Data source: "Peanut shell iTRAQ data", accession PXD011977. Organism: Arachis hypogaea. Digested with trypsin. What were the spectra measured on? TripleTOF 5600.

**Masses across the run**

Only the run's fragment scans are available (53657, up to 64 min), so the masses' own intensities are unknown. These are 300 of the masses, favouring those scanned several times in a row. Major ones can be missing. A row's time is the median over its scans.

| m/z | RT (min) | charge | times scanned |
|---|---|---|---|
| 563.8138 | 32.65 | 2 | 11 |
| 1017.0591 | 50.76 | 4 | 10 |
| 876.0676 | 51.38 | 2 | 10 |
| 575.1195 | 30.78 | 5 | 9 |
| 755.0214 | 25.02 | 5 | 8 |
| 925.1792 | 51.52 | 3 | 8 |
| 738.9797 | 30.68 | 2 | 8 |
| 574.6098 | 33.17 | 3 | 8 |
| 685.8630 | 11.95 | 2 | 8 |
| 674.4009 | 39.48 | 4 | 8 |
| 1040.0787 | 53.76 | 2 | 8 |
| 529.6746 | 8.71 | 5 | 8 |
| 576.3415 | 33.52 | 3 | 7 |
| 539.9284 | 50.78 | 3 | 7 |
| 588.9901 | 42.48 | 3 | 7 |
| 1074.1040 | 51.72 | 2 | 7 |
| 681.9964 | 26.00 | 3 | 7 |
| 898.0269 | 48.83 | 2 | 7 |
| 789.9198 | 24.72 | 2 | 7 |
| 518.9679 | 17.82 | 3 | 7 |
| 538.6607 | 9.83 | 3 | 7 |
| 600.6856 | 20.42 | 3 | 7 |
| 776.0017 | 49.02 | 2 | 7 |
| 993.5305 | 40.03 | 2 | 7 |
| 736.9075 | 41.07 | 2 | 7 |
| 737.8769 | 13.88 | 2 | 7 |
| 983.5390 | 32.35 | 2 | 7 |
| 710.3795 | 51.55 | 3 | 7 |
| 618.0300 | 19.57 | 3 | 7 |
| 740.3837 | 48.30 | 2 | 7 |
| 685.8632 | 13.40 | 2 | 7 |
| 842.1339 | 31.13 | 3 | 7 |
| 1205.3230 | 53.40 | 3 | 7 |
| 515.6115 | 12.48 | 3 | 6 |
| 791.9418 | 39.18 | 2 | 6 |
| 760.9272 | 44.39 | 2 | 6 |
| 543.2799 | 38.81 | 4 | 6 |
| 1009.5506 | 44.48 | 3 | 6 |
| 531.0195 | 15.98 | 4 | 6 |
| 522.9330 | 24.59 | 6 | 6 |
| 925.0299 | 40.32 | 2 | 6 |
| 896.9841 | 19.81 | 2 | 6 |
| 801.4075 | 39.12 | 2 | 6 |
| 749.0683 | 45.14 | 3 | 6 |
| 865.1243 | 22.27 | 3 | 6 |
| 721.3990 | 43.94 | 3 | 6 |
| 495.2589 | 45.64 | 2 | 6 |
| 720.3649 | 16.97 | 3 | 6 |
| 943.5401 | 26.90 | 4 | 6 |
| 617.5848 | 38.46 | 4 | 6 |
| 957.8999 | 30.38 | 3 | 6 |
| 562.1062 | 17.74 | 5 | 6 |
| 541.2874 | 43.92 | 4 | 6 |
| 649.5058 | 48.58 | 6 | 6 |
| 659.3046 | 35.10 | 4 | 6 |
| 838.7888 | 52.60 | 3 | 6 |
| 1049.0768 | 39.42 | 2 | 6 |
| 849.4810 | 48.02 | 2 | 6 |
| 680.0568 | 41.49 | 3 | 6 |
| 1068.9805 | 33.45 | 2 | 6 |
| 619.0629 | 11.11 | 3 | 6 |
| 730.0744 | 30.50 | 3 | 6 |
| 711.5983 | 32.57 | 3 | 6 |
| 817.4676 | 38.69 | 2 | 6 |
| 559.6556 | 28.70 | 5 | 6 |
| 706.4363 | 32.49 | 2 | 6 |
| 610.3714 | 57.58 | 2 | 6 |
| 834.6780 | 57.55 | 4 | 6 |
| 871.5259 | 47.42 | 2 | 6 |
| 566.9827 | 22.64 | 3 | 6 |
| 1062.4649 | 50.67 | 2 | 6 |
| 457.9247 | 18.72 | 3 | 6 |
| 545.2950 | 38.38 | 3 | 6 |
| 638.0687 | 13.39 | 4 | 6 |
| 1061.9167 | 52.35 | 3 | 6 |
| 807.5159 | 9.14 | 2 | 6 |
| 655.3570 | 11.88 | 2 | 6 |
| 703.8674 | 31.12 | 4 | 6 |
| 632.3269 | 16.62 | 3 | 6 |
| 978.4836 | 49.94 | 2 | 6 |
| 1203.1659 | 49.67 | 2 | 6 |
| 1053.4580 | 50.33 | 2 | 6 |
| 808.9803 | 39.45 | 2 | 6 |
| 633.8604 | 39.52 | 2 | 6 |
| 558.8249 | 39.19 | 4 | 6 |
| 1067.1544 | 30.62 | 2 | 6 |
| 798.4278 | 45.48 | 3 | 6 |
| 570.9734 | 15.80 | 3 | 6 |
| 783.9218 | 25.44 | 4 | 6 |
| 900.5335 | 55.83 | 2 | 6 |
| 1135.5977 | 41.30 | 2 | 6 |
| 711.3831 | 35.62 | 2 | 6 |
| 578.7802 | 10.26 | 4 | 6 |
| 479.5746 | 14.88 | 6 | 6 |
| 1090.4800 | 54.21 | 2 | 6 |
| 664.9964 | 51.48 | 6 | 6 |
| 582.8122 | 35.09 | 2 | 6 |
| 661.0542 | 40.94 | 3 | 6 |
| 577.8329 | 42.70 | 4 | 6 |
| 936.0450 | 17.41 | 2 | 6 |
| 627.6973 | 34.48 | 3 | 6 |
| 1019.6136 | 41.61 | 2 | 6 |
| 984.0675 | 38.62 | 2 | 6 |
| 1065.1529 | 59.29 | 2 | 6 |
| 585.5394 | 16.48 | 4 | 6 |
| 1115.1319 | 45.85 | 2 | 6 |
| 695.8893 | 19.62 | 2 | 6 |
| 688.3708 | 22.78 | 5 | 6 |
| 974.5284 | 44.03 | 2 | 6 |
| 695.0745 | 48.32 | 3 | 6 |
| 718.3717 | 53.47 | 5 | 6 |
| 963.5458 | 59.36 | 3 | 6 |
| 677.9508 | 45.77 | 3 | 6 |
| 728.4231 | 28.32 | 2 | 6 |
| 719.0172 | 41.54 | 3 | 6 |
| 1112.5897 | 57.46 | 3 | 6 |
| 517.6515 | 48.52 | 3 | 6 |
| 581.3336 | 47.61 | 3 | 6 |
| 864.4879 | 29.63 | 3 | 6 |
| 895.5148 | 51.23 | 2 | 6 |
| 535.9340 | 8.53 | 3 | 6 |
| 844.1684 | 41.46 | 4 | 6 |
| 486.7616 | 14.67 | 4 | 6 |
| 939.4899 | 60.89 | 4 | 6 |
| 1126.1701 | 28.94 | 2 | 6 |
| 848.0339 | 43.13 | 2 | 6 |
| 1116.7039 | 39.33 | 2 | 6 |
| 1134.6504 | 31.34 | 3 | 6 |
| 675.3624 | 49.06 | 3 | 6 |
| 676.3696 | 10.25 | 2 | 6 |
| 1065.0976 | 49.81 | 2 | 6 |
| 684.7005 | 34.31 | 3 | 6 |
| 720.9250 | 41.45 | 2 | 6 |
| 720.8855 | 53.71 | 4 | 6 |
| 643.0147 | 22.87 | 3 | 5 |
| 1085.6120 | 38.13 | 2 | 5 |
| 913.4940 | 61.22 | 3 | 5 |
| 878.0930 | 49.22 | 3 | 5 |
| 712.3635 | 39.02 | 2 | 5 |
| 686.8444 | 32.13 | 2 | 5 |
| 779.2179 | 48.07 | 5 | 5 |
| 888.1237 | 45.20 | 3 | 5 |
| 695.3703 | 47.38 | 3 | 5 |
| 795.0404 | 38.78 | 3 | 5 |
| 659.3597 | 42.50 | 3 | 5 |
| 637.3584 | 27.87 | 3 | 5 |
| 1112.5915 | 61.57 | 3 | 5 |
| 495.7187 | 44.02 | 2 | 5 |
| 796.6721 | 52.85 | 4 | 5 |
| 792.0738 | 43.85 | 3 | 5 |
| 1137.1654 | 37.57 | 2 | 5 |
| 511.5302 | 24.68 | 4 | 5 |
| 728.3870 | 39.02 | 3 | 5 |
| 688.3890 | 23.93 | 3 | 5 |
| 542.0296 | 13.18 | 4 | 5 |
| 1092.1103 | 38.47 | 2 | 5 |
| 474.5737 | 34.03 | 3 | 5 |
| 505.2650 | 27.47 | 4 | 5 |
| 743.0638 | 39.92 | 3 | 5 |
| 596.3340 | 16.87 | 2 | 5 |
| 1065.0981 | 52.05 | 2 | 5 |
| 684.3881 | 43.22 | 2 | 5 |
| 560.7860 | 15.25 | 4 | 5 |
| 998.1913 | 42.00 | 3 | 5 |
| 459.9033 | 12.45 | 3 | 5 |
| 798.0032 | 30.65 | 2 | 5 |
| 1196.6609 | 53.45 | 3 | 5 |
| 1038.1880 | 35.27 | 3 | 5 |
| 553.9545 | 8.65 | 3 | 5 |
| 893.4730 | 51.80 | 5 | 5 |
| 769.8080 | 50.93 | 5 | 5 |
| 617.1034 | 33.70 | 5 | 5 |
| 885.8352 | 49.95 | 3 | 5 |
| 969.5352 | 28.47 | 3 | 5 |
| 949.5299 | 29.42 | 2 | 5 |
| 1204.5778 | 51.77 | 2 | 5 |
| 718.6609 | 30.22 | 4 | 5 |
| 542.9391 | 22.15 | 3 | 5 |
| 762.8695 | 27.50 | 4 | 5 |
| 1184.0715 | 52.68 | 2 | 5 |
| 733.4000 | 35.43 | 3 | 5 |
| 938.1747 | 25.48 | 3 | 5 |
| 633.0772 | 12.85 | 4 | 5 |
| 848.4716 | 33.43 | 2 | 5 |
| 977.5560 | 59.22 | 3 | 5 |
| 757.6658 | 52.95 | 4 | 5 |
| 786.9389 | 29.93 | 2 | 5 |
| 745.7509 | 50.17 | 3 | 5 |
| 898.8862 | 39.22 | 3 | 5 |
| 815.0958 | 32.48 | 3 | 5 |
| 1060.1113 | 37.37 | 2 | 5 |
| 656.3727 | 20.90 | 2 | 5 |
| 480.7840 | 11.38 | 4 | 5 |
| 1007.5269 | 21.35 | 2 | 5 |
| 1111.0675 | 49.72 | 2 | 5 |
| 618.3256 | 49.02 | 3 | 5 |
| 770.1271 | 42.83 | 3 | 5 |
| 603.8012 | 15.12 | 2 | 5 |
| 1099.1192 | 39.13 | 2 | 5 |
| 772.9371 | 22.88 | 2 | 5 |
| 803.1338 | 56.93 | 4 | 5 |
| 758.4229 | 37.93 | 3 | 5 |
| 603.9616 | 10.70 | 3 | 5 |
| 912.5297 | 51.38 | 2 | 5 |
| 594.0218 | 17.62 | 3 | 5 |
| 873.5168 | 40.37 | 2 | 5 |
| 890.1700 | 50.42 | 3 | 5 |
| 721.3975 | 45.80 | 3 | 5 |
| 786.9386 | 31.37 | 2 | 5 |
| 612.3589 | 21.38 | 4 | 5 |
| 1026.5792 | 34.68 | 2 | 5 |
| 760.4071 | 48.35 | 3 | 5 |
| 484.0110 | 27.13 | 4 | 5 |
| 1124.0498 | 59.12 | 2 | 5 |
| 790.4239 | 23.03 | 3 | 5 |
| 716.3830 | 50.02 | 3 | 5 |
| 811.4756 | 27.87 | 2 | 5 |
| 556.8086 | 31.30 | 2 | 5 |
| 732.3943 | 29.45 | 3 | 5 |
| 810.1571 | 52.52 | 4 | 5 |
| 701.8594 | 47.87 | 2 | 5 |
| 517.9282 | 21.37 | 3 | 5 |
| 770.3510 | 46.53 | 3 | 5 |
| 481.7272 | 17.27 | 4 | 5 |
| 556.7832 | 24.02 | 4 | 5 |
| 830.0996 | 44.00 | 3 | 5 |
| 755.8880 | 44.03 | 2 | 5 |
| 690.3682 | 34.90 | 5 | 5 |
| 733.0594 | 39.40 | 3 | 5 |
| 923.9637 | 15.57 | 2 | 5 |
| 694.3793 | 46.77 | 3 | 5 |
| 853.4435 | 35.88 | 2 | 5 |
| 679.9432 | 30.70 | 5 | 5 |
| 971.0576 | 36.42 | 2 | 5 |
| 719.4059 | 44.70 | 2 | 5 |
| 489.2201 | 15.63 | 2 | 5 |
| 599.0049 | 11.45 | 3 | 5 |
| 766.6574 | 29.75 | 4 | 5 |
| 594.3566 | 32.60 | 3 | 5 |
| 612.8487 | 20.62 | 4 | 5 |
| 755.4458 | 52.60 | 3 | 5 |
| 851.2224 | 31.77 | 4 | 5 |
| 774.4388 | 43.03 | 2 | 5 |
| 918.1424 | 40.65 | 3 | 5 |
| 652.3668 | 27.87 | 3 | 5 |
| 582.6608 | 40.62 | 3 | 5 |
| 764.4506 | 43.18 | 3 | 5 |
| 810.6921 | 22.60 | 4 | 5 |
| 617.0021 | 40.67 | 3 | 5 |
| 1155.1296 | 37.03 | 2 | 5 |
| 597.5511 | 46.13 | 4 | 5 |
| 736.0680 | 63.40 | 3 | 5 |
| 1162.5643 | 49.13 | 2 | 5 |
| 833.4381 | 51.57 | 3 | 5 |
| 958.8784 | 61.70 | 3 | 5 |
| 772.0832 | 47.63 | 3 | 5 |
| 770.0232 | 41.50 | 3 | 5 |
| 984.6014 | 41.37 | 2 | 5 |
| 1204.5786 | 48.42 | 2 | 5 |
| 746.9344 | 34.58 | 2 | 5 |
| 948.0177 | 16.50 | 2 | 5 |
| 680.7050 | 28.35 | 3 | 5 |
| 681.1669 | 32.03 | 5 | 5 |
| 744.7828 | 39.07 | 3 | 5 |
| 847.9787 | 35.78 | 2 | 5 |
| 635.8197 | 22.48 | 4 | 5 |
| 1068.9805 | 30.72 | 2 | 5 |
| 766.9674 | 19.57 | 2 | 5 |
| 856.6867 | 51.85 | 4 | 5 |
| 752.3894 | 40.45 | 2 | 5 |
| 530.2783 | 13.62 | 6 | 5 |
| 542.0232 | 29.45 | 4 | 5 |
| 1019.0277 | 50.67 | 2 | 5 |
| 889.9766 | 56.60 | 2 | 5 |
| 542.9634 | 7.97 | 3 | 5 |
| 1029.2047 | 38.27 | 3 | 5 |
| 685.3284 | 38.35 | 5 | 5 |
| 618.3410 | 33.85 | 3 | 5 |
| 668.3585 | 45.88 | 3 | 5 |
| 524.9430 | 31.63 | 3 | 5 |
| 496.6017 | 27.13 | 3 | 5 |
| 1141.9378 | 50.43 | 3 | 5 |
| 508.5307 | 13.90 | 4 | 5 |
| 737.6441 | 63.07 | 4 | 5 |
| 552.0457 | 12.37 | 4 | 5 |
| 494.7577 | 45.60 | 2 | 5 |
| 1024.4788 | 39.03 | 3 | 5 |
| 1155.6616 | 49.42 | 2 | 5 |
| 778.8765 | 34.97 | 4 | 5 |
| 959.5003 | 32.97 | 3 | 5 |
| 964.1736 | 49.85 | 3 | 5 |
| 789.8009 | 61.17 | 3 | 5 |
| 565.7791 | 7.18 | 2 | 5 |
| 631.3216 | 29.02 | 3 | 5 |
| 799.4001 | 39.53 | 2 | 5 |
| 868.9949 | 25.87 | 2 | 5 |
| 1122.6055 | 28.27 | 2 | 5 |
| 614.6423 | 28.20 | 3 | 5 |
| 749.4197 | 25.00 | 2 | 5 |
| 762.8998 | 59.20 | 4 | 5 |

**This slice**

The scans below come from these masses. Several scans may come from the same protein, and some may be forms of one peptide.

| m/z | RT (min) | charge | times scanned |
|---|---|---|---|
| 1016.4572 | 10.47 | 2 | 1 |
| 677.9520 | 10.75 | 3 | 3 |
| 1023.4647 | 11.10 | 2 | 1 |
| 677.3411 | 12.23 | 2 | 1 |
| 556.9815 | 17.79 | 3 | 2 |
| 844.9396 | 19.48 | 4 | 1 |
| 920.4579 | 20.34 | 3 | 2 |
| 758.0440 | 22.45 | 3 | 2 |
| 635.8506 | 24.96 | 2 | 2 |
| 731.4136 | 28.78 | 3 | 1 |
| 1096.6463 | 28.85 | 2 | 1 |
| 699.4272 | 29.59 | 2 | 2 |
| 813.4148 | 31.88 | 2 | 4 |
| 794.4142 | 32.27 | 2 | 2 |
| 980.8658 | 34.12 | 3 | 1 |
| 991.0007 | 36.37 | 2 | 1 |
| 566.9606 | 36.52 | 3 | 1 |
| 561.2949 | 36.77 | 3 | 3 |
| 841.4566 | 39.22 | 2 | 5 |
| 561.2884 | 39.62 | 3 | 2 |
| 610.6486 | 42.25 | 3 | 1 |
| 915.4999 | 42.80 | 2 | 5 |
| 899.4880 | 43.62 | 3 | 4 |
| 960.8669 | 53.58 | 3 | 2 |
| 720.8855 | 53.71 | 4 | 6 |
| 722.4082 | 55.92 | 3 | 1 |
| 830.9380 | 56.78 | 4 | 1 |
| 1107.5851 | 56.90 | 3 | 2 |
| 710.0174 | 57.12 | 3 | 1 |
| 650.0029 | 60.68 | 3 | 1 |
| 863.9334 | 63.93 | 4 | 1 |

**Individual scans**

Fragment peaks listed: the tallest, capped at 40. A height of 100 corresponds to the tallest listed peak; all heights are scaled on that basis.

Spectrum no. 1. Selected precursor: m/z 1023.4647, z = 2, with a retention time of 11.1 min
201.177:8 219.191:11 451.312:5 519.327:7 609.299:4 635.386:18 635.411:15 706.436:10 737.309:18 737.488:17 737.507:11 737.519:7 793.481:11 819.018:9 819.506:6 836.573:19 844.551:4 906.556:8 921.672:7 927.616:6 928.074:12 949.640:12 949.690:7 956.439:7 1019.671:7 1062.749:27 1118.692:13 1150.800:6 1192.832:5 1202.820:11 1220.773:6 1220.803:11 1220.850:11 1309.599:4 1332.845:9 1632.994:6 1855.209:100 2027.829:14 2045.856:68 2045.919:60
Ranked matches:
1) [iTRAQ8plex]-SGC[Carbamidomethyl]EAFHTDELC[Carbamidomethyl]C[Carbamidomethyl]R, low
Peak labels:
mz,ion
609.299,b3
737.309,y5
956.439,b6
1309.599,b9

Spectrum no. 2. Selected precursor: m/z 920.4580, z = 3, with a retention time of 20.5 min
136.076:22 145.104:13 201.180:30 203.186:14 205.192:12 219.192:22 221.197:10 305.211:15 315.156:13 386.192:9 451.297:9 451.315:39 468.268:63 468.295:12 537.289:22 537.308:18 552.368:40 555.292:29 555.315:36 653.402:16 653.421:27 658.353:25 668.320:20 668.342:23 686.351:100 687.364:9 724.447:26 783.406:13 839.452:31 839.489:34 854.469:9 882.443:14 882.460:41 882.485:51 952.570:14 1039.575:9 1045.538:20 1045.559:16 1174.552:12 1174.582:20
Ranked matches:
1) [iTRAQ8plex]-YSMPVYENDDNSSIDATTK[iTRAQ8plex] isolated at M+1, moderate
2) [iTRAQ8plex]-YSMPVYENDDN[Deamidated]SSIDATTK[iTRAQ8plex], very low
3) [iTRAQ8plex]-YSMPVYEN[Deamidated]DDNSSIDATTK[iTRAQ8plex], very low
The extra dalton could be deamidation or an isotope peak.
Peak labels for the leading candidate:
mz,ion
136.076,immonium Y
451.315,y1
468.268,b1
537.289,b2-H2O
552.368,y2
555.292,y8-NH3++
555.315,b2
653.421,y3
658.353,a3
668.342,b3-H2O
686.351,b3
724.447,y4
783.406,b4
839.489,y5
882.460,b5
952.570,y6
1039.575,y7
1045.538,b6
1174.582,b7

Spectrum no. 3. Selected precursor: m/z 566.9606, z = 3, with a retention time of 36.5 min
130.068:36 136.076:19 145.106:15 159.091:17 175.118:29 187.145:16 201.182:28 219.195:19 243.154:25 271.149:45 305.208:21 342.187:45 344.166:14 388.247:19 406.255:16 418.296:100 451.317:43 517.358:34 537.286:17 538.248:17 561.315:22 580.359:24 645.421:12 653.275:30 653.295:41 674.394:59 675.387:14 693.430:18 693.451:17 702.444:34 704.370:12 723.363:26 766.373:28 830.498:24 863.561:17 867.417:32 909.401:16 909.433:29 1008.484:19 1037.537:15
Ranked matches:
1) [iTRAQ8plex]-TM[Oxidation]ADEGVISLWR isolated at M+1, moderate
Peak labels:
mz,ion
159.091,immonium W
175.118,y1
344.166,y2-NH3
406.255,b1
561.315,y4
674.394,y5
830.498,y7

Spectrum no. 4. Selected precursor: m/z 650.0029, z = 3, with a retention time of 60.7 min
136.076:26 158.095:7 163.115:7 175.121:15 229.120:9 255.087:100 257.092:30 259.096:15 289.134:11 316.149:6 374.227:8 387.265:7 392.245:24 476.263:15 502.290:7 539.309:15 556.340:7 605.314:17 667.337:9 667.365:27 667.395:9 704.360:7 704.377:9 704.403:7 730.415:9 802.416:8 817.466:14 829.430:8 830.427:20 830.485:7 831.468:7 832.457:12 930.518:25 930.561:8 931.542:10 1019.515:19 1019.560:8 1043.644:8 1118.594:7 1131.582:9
Ranked matches:
1) [iTRAQ8plex]-SFQYVSDLVEGLMR, very high
Peak labels:
mz,ion
136.076,immonium Y
158.095,y1-NH3
175.121,y1
229.120,internal DL
289.134,y2-NH3
316.149,internal SDL
392.245,b1
476.263,y4
539.309,b2
605.314,y5
667.365,b3
704.377,y6
817.466,y7
830.427,b4
1019.515,y9
1118.594,y10
1131.582,b7

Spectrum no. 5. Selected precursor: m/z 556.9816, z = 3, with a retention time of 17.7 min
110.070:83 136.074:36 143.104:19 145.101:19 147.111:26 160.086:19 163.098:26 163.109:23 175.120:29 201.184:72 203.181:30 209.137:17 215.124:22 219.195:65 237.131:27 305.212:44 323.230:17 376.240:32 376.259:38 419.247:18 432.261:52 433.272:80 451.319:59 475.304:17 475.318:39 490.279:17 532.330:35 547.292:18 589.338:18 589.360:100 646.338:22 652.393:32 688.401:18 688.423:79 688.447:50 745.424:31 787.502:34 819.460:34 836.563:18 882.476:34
Ranked matches:
1) [iTRAQ8plex]-AVNVVHVVDVTGR, very high
Peak labels:
mz,ion
110.070,immonium H
175.120,y1
305.212,whole tag
376.259,b1
432.261,y4
475.318,b2
547.292,y5
589.360,b3
688.423,b4
745.424,y7
787.502,b5
882.476,y8

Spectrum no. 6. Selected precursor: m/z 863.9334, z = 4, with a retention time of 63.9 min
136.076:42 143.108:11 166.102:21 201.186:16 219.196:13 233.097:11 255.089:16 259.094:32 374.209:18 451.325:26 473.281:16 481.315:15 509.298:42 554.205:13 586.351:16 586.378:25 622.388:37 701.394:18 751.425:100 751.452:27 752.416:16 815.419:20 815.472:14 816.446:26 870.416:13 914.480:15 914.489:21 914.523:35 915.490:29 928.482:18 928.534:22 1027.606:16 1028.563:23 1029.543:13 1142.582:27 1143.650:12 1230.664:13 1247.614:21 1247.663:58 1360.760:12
Ranked matches:
1) [iTRAQ8plex]-GFIEYIDTEEEETTMISMTINDLVQAR, high
Peak labels:
mz,ion
136.076,immonium Y
374.209,y3
473.281,y4
481.315,a2
509.298,b2
586.378,y5
622.388,b3
701.394,y6
751.425,b4
914.489,b5
928.534,y8
1142.582,b7
1247.663,y11

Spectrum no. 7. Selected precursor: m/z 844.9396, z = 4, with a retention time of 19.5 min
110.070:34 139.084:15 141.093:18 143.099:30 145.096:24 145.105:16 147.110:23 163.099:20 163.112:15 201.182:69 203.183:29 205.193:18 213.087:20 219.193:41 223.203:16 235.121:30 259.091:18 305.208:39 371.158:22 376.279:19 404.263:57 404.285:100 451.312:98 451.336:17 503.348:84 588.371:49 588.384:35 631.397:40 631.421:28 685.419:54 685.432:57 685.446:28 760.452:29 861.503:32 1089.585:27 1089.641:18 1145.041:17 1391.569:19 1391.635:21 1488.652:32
Ranked matches:
1) [iTRAQ8plex]-VVQETIDPDASIEYRPNTEDDPHK[iTRAQ8plex], high
Peak labels:
mz,ion
110.070,immonium H
371.158,internal PDAS
376.279,a1
404.285,b1
451.312,y1
503.348,b2
588.371,y2
631.397,b3
685.432,y3
760.452,b4
861.503,b5

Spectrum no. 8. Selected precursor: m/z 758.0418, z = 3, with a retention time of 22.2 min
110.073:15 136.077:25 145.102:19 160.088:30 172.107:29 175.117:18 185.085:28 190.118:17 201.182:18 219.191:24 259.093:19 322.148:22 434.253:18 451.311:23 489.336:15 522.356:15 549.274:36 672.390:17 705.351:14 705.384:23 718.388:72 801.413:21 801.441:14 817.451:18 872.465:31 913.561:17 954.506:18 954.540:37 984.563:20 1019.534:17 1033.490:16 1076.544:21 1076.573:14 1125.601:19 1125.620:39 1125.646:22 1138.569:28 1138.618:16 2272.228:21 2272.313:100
Ranked matches:
1) [iTRAQ8plex]-EN[Deamidated]GVVDNYGFAEQQIQR, very high
Peak labels:
mz,ion
136.077,immonium Y
175.117,y1
434.253,b1
549.274,b2
672.390,y5
705.384,b4
801.413,y6
872.465,y7
1019.534,y8
1033.490,b7
1076.544,y9

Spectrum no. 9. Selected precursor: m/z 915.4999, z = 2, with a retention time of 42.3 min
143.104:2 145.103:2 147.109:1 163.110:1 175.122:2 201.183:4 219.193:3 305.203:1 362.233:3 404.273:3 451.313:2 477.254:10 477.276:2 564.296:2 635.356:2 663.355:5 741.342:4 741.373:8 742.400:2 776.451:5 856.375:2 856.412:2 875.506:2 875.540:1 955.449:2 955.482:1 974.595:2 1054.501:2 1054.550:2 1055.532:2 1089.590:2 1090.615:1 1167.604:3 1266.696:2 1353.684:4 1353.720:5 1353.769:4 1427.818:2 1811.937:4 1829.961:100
Ranked matches:
1) [iTRAQ8plex]-GDSVIVVDNFFTGR, very high
Peak labels:
mz,ion
175.122,y1
362.233,b1
477.254,b2
564.296,b3
663.355,b4
741.373,y6
776.451,b5
875.506,b6
955.449,y8
974.595,b7
1054.550,y9
1089.590,b8
1167.604,y10
1266.696,y11
1353.720,y12

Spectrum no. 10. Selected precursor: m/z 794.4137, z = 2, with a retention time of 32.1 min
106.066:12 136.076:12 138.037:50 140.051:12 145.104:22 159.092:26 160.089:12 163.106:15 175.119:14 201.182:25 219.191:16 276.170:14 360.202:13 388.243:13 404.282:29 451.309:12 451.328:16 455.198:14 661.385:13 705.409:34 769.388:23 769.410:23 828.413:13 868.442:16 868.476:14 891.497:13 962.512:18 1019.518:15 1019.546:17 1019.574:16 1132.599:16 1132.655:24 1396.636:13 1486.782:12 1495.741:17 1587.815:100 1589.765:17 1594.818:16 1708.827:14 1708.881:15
Ranked matches: no peptide assigned

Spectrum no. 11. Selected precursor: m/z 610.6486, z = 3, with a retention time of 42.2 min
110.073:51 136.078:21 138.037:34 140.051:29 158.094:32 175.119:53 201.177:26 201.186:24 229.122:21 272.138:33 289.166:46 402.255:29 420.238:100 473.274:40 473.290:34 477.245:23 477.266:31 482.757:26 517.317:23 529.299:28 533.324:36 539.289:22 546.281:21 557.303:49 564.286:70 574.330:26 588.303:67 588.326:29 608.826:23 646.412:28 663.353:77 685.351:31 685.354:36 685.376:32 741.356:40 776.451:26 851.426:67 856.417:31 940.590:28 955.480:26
Same neutral mass as scan 9, at another charge and at about the same time. Shared peaks include scan 9's b2, b3, b4, b5, y1 and y6.
Ranked matches:
1) [iTRAQ8plex]-GDSVIVVDNFFTGR, very high
Peak labels:
mz,ion
158.094,y1-NH3
175.119,y1
477.266,b2
546.281,b3-H2O
564.286,b3
663.353,b4
741.356,y6
776.451,b5
955.480,y8

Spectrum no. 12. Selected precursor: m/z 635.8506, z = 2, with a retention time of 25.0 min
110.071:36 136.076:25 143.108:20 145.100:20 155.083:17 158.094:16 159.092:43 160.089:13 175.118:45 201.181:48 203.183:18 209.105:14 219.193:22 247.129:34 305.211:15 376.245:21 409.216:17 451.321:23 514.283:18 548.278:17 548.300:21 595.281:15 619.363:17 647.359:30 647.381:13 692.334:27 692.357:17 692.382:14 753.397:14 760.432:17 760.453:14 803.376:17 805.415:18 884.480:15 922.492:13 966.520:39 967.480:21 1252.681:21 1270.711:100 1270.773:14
Ranked matches:
1) [iTRAQ8plex]-TAFEMVIR, high
Peak labels:
mz,ion
158.094,y1-NH3
175.118,y1
305.211,whole tag
647.359,y5
753.397,b4
1270.711,p

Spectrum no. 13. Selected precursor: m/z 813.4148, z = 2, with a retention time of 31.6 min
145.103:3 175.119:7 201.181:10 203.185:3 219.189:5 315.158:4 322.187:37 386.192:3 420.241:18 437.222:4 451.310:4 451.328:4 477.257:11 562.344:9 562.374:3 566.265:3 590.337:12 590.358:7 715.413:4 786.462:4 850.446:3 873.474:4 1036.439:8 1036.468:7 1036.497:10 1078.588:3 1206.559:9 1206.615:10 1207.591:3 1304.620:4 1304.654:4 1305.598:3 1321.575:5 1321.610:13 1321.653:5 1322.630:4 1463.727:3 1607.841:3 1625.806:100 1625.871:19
Ranked matches:
1) [iTRAQ8plex]-DGLPLMEEDFR, very high
Peak labels:
mz,ion
175.119,y1
322.187,y2
420.241,b1
437.222,y3
477.257,b2
562.344,a3
566.265,y4
590.337,b3
1036.468,y8
1206.559,y10
1304.620,b9
1625.806,p

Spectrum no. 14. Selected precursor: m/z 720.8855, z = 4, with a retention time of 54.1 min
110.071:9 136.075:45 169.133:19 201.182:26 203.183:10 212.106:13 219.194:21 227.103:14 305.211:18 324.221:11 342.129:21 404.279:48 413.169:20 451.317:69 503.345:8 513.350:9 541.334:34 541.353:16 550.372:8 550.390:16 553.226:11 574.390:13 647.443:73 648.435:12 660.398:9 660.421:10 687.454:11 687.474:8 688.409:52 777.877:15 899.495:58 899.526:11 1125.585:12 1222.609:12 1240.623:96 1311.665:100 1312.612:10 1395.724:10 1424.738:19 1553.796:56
Ranked matches:
1) [iTRAQ8plex]-VHFPNPEDAIEVFVDGYPVK[iTRAQ8plex], very high
Peak labels:
mz,ion
110.071,immonium H
136.075,immonium Y
227.103,internal PE
305.211,whole tag
324.221,y3++
342.129,internal PED
404.279,b1
413.169,internal PEDA
451.317,y1
513.350,a2
541.334,b2
550.390,y2
553.226,internal PNPED
647.443,y3
660.421,a3
688.409,b3
899.495,b5
1125.585,b7
1222.609,b8-H2O
1240.623,b8
1311.665,b9
1424.738,b10
1553.796,b11

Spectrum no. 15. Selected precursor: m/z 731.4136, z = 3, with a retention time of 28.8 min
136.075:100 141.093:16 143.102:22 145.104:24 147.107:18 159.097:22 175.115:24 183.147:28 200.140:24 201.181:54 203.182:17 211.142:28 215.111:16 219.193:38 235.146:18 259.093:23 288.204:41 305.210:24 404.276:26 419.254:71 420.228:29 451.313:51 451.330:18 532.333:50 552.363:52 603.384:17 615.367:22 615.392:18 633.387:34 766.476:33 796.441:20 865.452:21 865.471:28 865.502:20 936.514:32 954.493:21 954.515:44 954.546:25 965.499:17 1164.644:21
Ranked matches:
1) [iTRAQ8plex]-NLTYSAPLYVDVTK[iTRAQ8plex], very high
Peak labels:
mz,ion
136.075,immonium Y
183.147,internal PL-CO
211.142,internal PL
305.210,whole tag
419.254,b1
451.313,y1
532.333,b2
552.363,y2
615.367,b3-H2O
633.387,b3
766.476,y4
796.441,b4
865.471,b5-H2O
936.514,b6-H2O
954.515,b6
1164.644,b8

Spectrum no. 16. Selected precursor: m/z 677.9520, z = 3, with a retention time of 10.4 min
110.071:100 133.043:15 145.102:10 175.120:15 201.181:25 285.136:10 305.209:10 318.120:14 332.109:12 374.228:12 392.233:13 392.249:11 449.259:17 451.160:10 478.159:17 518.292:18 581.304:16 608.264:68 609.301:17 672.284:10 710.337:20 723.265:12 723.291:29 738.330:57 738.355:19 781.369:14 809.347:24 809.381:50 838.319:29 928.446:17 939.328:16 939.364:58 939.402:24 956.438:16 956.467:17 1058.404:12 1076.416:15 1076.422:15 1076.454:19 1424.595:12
Ranked matches:
1) [iTRAQ8plex]-SGC[Carbamidomethyl]EAFHTDDLC[Carbamidomethyl]C[Carbamidomethyl]R, very high
Peak labels:
mz,ion
110.071,immonium H
133.043,immonium C(cam)
175.120,y1
285.136,internal FH
318.120,y2-NH3
332.109,internal TDD
392.249,b1
449.259,b2
478.159,y3-NH3
581.304,a3
608.264,y4
609.301,b3
672.284,p-NH3+++
723.291,y5
738.330,b4
809.381,b5
838.319,y6
928.446,a6
939.364,y7
956.438,b6
1058.404,y8-H2O
1076.422,y8
1424.595,b10

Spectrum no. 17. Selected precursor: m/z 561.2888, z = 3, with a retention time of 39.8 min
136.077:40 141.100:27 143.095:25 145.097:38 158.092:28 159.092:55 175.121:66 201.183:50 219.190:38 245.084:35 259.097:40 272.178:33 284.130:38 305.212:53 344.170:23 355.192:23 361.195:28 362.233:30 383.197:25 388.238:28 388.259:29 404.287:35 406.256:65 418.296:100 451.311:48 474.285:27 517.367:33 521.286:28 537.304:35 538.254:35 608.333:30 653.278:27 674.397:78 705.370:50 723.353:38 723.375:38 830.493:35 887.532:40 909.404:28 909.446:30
Ranked matches:
1) [iTRAQ8plex]-TMADEGVISLWR, very high
Peak labels:
mz,ion
158.092,y1-NH3
159.092,immonium W
175.121,y1
305.212,whole tag
344.170,y2-NH3
361.195,y2
406.256,b1
474.285,y3
537.304,b2
608.333,b3
674.397,y5
705.370,b4-H2O
723.375,b4
830.493,y7
909.446,b6

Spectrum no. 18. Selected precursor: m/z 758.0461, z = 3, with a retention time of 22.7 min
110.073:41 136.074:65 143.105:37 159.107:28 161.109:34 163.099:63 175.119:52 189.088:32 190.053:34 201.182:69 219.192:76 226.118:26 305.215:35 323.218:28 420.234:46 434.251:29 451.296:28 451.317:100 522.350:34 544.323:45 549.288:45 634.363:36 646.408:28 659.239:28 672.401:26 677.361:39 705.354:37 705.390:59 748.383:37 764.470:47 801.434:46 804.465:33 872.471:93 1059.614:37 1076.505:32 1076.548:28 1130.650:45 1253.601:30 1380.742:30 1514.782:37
The same precursor as scan 8. The peaks in common include scan 8's b1, b2, y1, y7 and y9.
Ranked matches:
1) [iTRAQ8plex]-EN[Deamidated]GVVDNYGFAEQQIQR, very high
Peak labels:
mz,ion
136.074,immonium Y
175.119,y1
305.215,whole tag
434.251,b1
544.323,y4
549.288,b2
801.434,y6
872.471,y7
1076.548,y9
1253.601,b9

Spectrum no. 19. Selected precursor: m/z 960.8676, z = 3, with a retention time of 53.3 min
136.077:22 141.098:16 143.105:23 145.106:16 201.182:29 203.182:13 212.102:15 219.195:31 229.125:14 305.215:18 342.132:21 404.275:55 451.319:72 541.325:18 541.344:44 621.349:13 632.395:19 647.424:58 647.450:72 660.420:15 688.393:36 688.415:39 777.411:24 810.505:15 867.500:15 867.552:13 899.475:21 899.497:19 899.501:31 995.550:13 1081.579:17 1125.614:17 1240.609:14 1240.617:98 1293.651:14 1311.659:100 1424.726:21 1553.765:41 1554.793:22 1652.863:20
Same neutral mass as scan 14, at another charge. Shared peaks include that scan's b3, b5, b8, b9, b10, b11, y1 and y3.
Ranked matches:
1) [iTRAQ8plex]-VHFPNPEDAIEVFVDGYPVK[iTRAQ8plex], very high
Peak labels:
mz,ion
136.077,immonium Y
212.102,internal PN
305.215,whole tag
342.132,internal PED
404.275,b1
451.319,y1
541.344,b2
647.450,y3
660.420,a3
688.415,b3
777.411,b11++
810.505,y4
899.501,b5
1125.614,b7
1240.617,b8
1293.651,b9-H2O
1311.659,b9
1424.726,b10
1553.765,b11
1652.863,b12

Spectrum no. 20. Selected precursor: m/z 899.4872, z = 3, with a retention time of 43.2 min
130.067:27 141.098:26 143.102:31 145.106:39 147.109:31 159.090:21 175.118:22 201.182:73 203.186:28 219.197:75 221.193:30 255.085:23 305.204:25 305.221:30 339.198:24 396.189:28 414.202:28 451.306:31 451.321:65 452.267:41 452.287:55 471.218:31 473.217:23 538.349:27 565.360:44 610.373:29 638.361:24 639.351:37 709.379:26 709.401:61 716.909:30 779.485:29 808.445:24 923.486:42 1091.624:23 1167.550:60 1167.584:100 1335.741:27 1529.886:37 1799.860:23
Ranked matches:
1) [iTRAQ8plex]-FWAVDEDPPPFPTNTLNK[iTRAQ8plex], very high
Peak labels:
mz,ion
159.090,immonium W
451.321,y1
452.287,b1
565.360,y2
610.373,a2
638.361,b2
709.401,b3
716.909,y10++
779.485,y4
923.486,b5
1091.624,y7
1167.550,b7
1335.741,y9
1529.886,y11

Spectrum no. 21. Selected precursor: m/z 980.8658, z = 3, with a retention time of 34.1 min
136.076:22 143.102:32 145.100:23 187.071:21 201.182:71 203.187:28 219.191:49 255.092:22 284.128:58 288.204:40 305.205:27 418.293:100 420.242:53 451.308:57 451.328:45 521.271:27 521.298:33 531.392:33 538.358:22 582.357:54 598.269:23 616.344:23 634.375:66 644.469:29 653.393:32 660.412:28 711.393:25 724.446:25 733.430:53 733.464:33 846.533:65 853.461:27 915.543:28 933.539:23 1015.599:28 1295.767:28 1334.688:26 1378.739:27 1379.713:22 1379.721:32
Ranked matches:
1) [iTRAQ8plex]-DTIVLSTGENVEPGELEEAAMK[iTRAQ8plex], very high
Peak labels:
mz,ion
420.242,b1
582.357,y2
634.375,b3
653.393,y3
724.446,y4
733.430,b4
846.533,b5
853.461,y5
915.543,b6-H2O
933.539,b6
1334.688,b10
1378.739,y10

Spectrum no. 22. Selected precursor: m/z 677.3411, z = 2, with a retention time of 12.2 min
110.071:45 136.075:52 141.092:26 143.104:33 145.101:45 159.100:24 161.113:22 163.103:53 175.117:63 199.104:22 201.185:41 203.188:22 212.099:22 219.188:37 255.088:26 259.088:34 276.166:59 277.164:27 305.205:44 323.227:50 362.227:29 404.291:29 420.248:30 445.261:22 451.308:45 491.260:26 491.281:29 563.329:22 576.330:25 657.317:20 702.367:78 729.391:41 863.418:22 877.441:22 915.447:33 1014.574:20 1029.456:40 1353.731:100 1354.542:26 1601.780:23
Ranked matches: unidentified

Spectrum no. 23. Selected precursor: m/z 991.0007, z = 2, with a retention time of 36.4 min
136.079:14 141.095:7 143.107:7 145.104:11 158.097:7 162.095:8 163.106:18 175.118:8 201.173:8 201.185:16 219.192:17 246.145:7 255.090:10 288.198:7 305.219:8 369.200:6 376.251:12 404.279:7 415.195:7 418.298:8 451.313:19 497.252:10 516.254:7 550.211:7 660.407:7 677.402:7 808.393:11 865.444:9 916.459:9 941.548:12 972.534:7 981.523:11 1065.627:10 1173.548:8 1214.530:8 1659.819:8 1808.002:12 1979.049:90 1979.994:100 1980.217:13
Ranked matches:
1) [iTRAQ8plex]-AYIDFETAEGEFER, low
Peak labels:
mz,ion
175.118,y1
376.251,b1
1214.530,y10

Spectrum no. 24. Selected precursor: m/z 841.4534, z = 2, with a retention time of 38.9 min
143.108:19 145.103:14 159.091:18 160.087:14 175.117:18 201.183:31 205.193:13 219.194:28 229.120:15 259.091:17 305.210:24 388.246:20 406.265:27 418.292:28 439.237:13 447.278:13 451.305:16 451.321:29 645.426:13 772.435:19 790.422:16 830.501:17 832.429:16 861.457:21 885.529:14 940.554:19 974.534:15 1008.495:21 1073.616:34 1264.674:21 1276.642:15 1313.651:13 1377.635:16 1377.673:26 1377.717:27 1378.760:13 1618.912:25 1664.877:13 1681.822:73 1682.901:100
The same neutral mass as scan 17, in a different charge state. Shared peaks include that scan's b1, y1 and y7.
Ranked matches:
1) [iTRAQ8plex]-TMADEGVISLWR, high
Peak labels:
mz,ion
159.091,immonium W
175.117,y1
406.265,b1
830.501,y7
832.429,p-H2O++
1008.495,b7
1276.642,y11

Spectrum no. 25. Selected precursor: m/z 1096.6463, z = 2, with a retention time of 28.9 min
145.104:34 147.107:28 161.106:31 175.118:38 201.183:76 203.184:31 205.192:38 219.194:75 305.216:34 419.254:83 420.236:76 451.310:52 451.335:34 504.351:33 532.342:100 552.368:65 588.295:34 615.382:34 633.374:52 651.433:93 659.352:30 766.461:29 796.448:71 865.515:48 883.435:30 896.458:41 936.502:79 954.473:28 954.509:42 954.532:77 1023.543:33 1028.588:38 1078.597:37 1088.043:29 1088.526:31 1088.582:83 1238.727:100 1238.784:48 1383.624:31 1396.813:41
Same neutral mass as scan 15, at another charge and at about the same time. The peaks in common include that scan's b1, b2, b4, b6, y1, y2 and y4.
Ranked matches:
1) [iTRAQ8plex]-NLTYSAPLYVDVTK[iTRAQ8plex], very high
Peak labels:
mz,ion
419.254,b1
451.310,y1
504.351,a2
532.342,b2
552.368,y2
615.382,b3-H2O
651.433,y3
766.461,y4
796.448,b4
865.515,y5
936.502,b6-H2O
954.509,b6
1028.588,y6
1238.727,y8
1396.813,y10

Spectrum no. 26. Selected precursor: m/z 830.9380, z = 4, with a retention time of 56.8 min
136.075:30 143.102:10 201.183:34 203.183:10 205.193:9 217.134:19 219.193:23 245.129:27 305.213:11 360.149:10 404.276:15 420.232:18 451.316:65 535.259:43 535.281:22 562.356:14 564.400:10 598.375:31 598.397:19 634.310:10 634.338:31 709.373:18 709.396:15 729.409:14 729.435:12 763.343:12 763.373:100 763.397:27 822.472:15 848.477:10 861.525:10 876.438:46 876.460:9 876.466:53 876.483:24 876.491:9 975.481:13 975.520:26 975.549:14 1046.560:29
Ranked matches:
1) [iTRAQ8plex]-VTGM[Oxidation]LLEMDQTEVLHLLESPEALK[iTRAQ8plex], high
Peak labels:
mz,ion
305.213,whole tag
404.276,b1
451.316,y1
562.356,b3
564.400,y2
709.396,b4
822.472,b5
861.525,y5
Probably mixed in: [iTRAQ8plex]-DDVELVAVNDPFISTDYMTYMFK[iTRAQ8plex], charge 4, m/z 831.17; its peaks: b4 763.373, b5 876.460, b6 975.520, b7 1046.560

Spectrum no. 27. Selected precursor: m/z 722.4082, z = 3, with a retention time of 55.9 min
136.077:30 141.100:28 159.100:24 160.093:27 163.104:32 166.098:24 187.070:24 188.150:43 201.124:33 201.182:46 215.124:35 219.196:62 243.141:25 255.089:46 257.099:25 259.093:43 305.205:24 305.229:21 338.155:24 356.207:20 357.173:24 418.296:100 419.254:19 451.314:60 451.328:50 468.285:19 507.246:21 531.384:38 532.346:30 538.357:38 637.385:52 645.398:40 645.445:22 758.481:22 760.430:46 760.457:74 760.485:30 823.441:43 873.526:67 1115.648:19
Ranked matches:
1) [iTRAQ8plex]-LLNDILENIGEGEK[iTRAQ8plex], very high
Peak labels:
mz,ion
357.173,internal LEN
418.296,b1
451.314,y1
531.384,b2
637.385,y3
760.457,b4
823.441,y5
873.526,b5
1115.648,b7

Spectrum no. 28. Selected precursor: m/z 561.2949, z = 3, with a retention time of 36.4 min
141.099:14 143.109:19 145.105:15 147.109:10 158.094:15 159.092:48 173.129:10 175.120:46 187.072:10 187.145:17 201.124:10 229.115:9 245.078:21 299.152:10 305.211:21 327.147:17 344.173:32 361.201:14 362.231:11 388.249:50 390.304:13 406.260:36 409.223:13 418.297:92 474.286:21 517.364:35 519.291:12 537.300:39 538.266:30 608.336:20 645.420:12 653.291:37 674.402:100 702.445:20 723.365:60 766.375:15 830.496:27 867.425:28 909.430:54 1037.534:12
Same precursor as scan 17, but 3 min earlier. The peaks in common include that scan's b3, b4, b6, y1, y2, y3, y5 and y7.
Ranked matches:
1) [iTRAQ8plex]-TMADEGVISLWR, very high
Peak labels:
mz,ion
158.094,y1-NH3
159.092,immonium W
173.129,internal IS-CO
175.120,y1
187.072,internal AD
201.124,internal IS
245.078,internal DE
305.211,whole tag
344.173,y2-NH3
361.201,y2
406.260,b1
474.286,y3
519.291,b2-H2O
537.300,b2
608.336,b3
674.402,y5
723.365,b4
830.496,y7
909.430,b6

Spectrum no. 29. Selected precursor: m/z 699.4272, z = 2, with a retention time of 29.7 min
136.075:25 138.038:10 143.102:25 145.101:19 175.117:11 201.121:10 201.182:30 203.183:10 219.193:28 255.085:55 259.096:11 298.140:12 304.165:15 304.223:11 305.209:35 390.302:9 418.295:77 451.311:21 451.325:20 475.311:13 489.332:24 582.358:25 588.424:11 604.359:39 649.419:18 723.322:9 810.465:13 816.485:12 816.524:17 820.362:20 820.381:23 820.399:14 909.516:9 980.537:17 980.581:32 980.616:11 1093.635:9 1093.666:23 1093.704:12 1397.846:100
Ranked matches:
1) [iTRAQ8plex]-LAVLDMK[iTRAQ8plex], high
Peak labels:
mz,ion
390.302,a1
418.295,b1
451.325,y1
489.332,b2
582.358,y2
810.465,y4
816.524,b5
980.581,y6

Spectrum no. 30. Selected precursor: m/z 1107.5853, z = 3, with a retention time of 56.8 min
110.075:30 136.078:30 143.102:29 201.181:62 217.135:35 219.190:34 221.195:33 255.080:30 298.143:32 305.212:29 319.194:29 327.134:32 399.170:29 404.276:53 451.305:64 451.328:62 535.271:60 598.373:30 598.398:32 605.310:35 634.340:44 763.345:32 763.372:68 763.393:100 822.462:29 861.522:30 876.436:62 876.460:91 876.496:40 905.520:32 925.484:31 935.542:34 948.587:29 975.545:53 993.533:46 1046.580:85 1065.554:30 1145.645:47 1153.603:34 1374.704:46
The same neutral mass as scan 26, in a different charge state and at about the same time. Shared peaks include that scan's b1, b5 and y5.
Ranked matches:
1) [iTRAQ8plex]-VTGM[Oxidation]LLEMDQTEVLHLLESPEALK[iTRAQ8plex], low
2) [iTRAQ8plex]-QHLRLYVVGLNASNSNMSLRNFGQAAR, very low
The evidence is split between these peptides.
Peak labels for the leading candidate:
mz,ion
305.212,whole tag
404.276,b1
822.462,b5
861.522,y5
935.542,b6
1046.580,b7-H2O

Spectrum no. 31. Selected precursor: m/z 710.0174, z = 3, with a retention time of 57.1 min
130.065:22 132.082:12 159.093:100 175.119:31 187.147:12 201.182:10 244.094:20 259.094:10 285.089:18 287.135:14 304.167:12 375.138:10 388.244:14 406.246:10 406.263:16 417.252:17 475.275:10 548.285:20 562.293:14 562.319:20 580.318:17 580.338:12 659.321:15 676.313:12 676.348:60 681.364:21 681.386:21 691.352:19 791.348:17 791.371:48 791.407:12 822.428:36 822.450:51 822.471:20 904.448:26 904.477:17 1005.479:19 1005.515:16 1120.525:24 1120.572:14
Ranked matches:
1) [iTRAQ8plex]-TSSEIWDTLDQMLER, very high
Peak labels:
mz,ion
159.093,immonium W
175.119,y1
244.094,internal DQ
287.135,y2-NH3
304.167,y2
406.263,b1
417.252,y3
475.275,b2-H2O
548.285,y4
562.319,b3-H2O
580.318,b3
659.321,y5-NH3
676.348,y5
691.352,b4-H2O
791.371,y6
822.450,b5
904.448,y7
1005.515,y8
1120.525,y9

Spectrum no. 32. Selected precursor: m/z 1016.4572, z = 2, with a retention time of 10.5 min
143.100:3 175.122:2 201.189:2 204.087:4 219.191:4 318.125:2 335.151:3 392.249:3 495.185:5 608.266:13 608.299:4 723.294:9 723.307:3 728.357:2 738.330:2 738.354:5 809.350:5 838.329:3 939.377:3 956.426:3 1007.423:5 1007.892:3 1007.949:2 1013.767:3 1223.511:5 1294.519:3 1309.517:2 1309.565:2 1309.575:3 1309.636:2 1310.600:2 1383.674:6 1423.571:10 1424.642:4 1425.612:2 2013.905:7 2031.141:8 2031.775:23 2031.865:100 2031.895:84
The same neutral mass as scan 16, at another charge and at about the same time. Shared peaks include that scan's b1, b4, b6, y1, y4, y5, y6 and y7.
Ranked matches:
1) [iTRAQ8plex]-SGC[Carbamidomethyl]EAFHTDDLC[Carbamidomethyl]C[Carbamidomethyl]R, very high
Peak labels:
mz,ion
175.122,y1
318.125,y2-NH3
335.151,y2
392.249,b1
495.185,y3
608.266,y4
723.294,y5
738.330,b4
838.329,y6
939.377,y7
956.426,b6
1007.423,p-H2O++
1223.511,y9
1294.519,y10
1309.575,b9
1423.571,y11
2031.865,p

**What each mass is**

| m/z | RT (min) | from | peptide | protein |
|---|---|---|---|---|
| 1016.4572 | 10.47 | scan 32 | [iTRAQ8plex]-SGC[Carbamidomethyl]EAFHTDDLC[Carbamidomethyl]C[Carbamidomethyl]R | Osmotin-like protein (A0A445E480) |
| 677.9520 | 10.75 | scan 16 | [iTRAQ8plex]-SGC[Carbamidomethyl]EAFHTDDLC[Carbamidomethyl]C[Carbamidomethyl]R | Osmotin-like protein (A0A445E480) |
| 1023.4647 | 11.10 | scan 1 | [iTRAQ8plex]-SGC[Carbamidomethyl]EAFHTDELC[Carbamidomethyl]C[Carbamidomethyl]R (uncertain) | a variant or close relative of Osmotin-like protein (A0A445E480), if the peptide is right |
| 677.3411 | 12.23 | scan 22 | unknown | - |
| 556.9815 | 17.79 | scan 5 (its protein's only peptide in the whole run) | [iTRAQ8plex]-AVNVVHVVDVTGR | Vacuolar membrane protease (A0A444XSU3) (rests on one peptide) |
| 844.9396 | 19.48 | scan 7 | [iTRAQ8plex]-VVQETIDPDASIEYRPNTEDDPHK[iTRAQ8plex] | UDP-glucuronate decarboxylase (A0A445E5X8) |
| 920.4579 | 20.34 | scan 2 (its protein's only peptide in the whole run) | [iTRAQ8plex]-YSMPVYENDDNSSIDATTK[iTRAQ8plex] isolated at M+1 (uncertain) | Ubiquitin carboxyl-terminal hydrolase (A0A445BYR5) (rests on one peptide) |
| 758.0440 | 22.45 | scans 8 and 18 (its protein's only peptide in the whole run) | [iTRAQ8plex]-EN[Deamidated]GVVDNYGFAEQQIQR | G3BP-like protein (A0A444XQV4) (rests on one peptide) |
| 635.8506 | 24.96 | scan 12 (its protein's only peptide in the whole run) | [iTRAQ8plex]-TAFEMVIR | Ras-related protein (A0A445D9R3) (rests on one peptide) |
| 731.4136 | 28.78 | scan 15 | [iTRAQ8plex]-NLTYSAPLYVDVTK[iTRAQ8plex] | DNA-directed RNA polymerase subunit beta (A0A445BBG2) |
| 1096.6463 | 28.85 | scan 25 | [iTRAQ8plex]-NLTYSAPLYVDVTK[iTRAQ8plex] | DNA-directed RNA polymerase subunit beta (A0A445BBG2) |
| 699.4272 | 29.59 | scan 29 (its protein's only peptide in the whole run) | [iTRAQ8plex]-LAVLDMK[iTRAQ8plex] | Uncharacterized protein (A0A444XZG5) (rests on one peptide) |
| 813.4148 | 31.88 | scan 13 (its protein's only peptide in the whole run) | [iTRAQ8plex]-DGLPLMEEDFR | UDP-glucuronate decarboxylase (A0A445A9Z7) (rests on one peptide) |
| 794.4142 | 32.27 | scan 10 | unknown | - |
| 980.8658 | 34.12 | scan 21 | [iTRAQ8plex]-DTIVLSTGENVEPGELEEAAMK[iTRAQ8plex] | AMP-dependent synthetase/ligase domain-containing protein (A0A445DKH9) |
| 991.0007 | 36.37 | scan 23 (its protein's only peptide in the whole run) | [iTRAQ8plex]-AYIDFETAEGEFER (uncertain) | Crooked neck-like protein (A0A445E612), if the peptide is right (rests on one peptide) |
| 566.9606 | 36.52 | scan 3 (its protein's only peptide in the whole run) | [iTRAQ8plex]-TM[Oxidation]ADEGVISLWR isolated at M+1 (uncertain) | ADP,ATP carrier protein (A0A445BYZ0), if the peptide is right (rests on one peptide) |
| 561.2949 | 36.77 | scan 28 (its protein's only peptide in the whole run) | [iTRAQ8plex]-TMADEGVISLWR | ADP,ATP carrier protein (A0A445BYZ0) (rests on one peptide) |
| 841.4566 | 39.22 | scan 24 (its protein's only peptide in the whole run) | [iTRAQ8plex]-TMADEGVISLWR | ADP,ATP carrier protein (A0A445BYZ0) (rests on one peptide) |
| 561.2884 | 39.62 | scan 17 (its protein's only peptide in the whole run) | [iTRAQ8plex]-TMADEGVISLWR | ADP,ATP carrier protein (A0A445BYZ0) (rests on one peptide) |
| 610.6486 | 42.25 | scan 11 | [iTRAQ8plex]-GDSVIVVDNFFTGR | UDP-glucuronate decarboxylase (A0A445E5X8) |
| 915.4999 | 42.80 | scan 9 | [iTRAQ8plex]-GDSVIVVDNFFTGR | UDP-glucuronate decarboxylase (A0A445E5X8) |
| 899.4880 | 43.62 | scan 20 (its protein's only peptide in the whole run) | [iTRAQ8plex]-FWAVDEDPPPFPTNTLNK[iTRAQ8plex] | glucose-6-phosphate 1-epimerase (A0A445DHQ6) (rests on one peptide) |
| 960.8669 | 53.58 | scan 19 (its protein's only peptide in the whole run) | [iTRAQ8plex]-VHFPNPEDAIEVFVDGYPVK[iTRAQ8plex] | NADH dehydrogenase [ubiquinone] iron-sulfur protein 1, mitochondrial (A0A445DQB8) (rests on one peptide) |
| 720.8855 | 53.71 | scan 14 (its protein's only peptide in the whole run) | [iTRAQ8plex]-VHFPNPEDAIEVFVDGYPVK[iTRAQ8plex] | NADH dehydrogenase [ubiquinone] iron-sulfur protein 1, mitochondrial (A0A445DQB8) (rests on one peptide) |
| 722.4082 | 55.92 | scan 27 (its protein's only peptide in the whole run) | [iTRAQ8plex]-LLNDILENIGEGEK[iTRAQ8plex] | Tropinone reductase (A0A445DG64) (rests on one peptide) |
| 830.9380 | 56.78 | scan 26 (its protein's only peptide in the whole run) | [iTRAQ8plex]-VTGM[Oxidation]LLEMDQTEVLHLLESPEALK[iTRAQ8plex] | Polyadenylate-binding protein (A0A444X3D0) (rests on one peptide) |
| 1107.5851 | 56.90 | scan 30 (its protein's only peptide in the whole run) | [iTRAQ8plex]-VTGM[Oxidation]LLEMDQTEVLHLLESPEALK[iTRAQ8plex] (uncertain) | Polyadenylate-binding protein (A0A444X3D0), if the peptide is right (rests on one peptide) |
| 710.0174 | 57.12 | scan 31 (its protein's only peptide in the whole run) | [iTRAQ8plex]-TSSEIWDTLDQMLER | Anion-transporting ATPase-like domain-containing protein (A0A445D002) (rests on one peptide) |
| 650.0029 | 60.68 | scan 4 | [iTRAQ8plex]-SFQYVSDLVEGLMR | UDP-glucuronate decarboxylase (A0A445E5X8) |
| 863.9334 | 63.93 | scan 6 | [iTRAQ8plex]-GFIEYIDTEEEETTMISMTINDLVQAR | DNA-directed RNA polymerase subunit beta (A0A445BBG2) |

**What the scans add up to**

- Scans 4, 7, 9 and 11: 3 peptides of UDP-glucuronate decarboxylase (Ahy_A02g005030, A0A445E5X8). These scans cover residues 139-152, 320-333 and 359-382 of its 428 residues.
- Scans 6, 15 and 25: 2 peptides of DNA-directed RNA polymerase subunit beta (Ahy_A10g051073, A0A445BBG2). These scans cover residues 121-134 and 666-692 of its 1194 residues.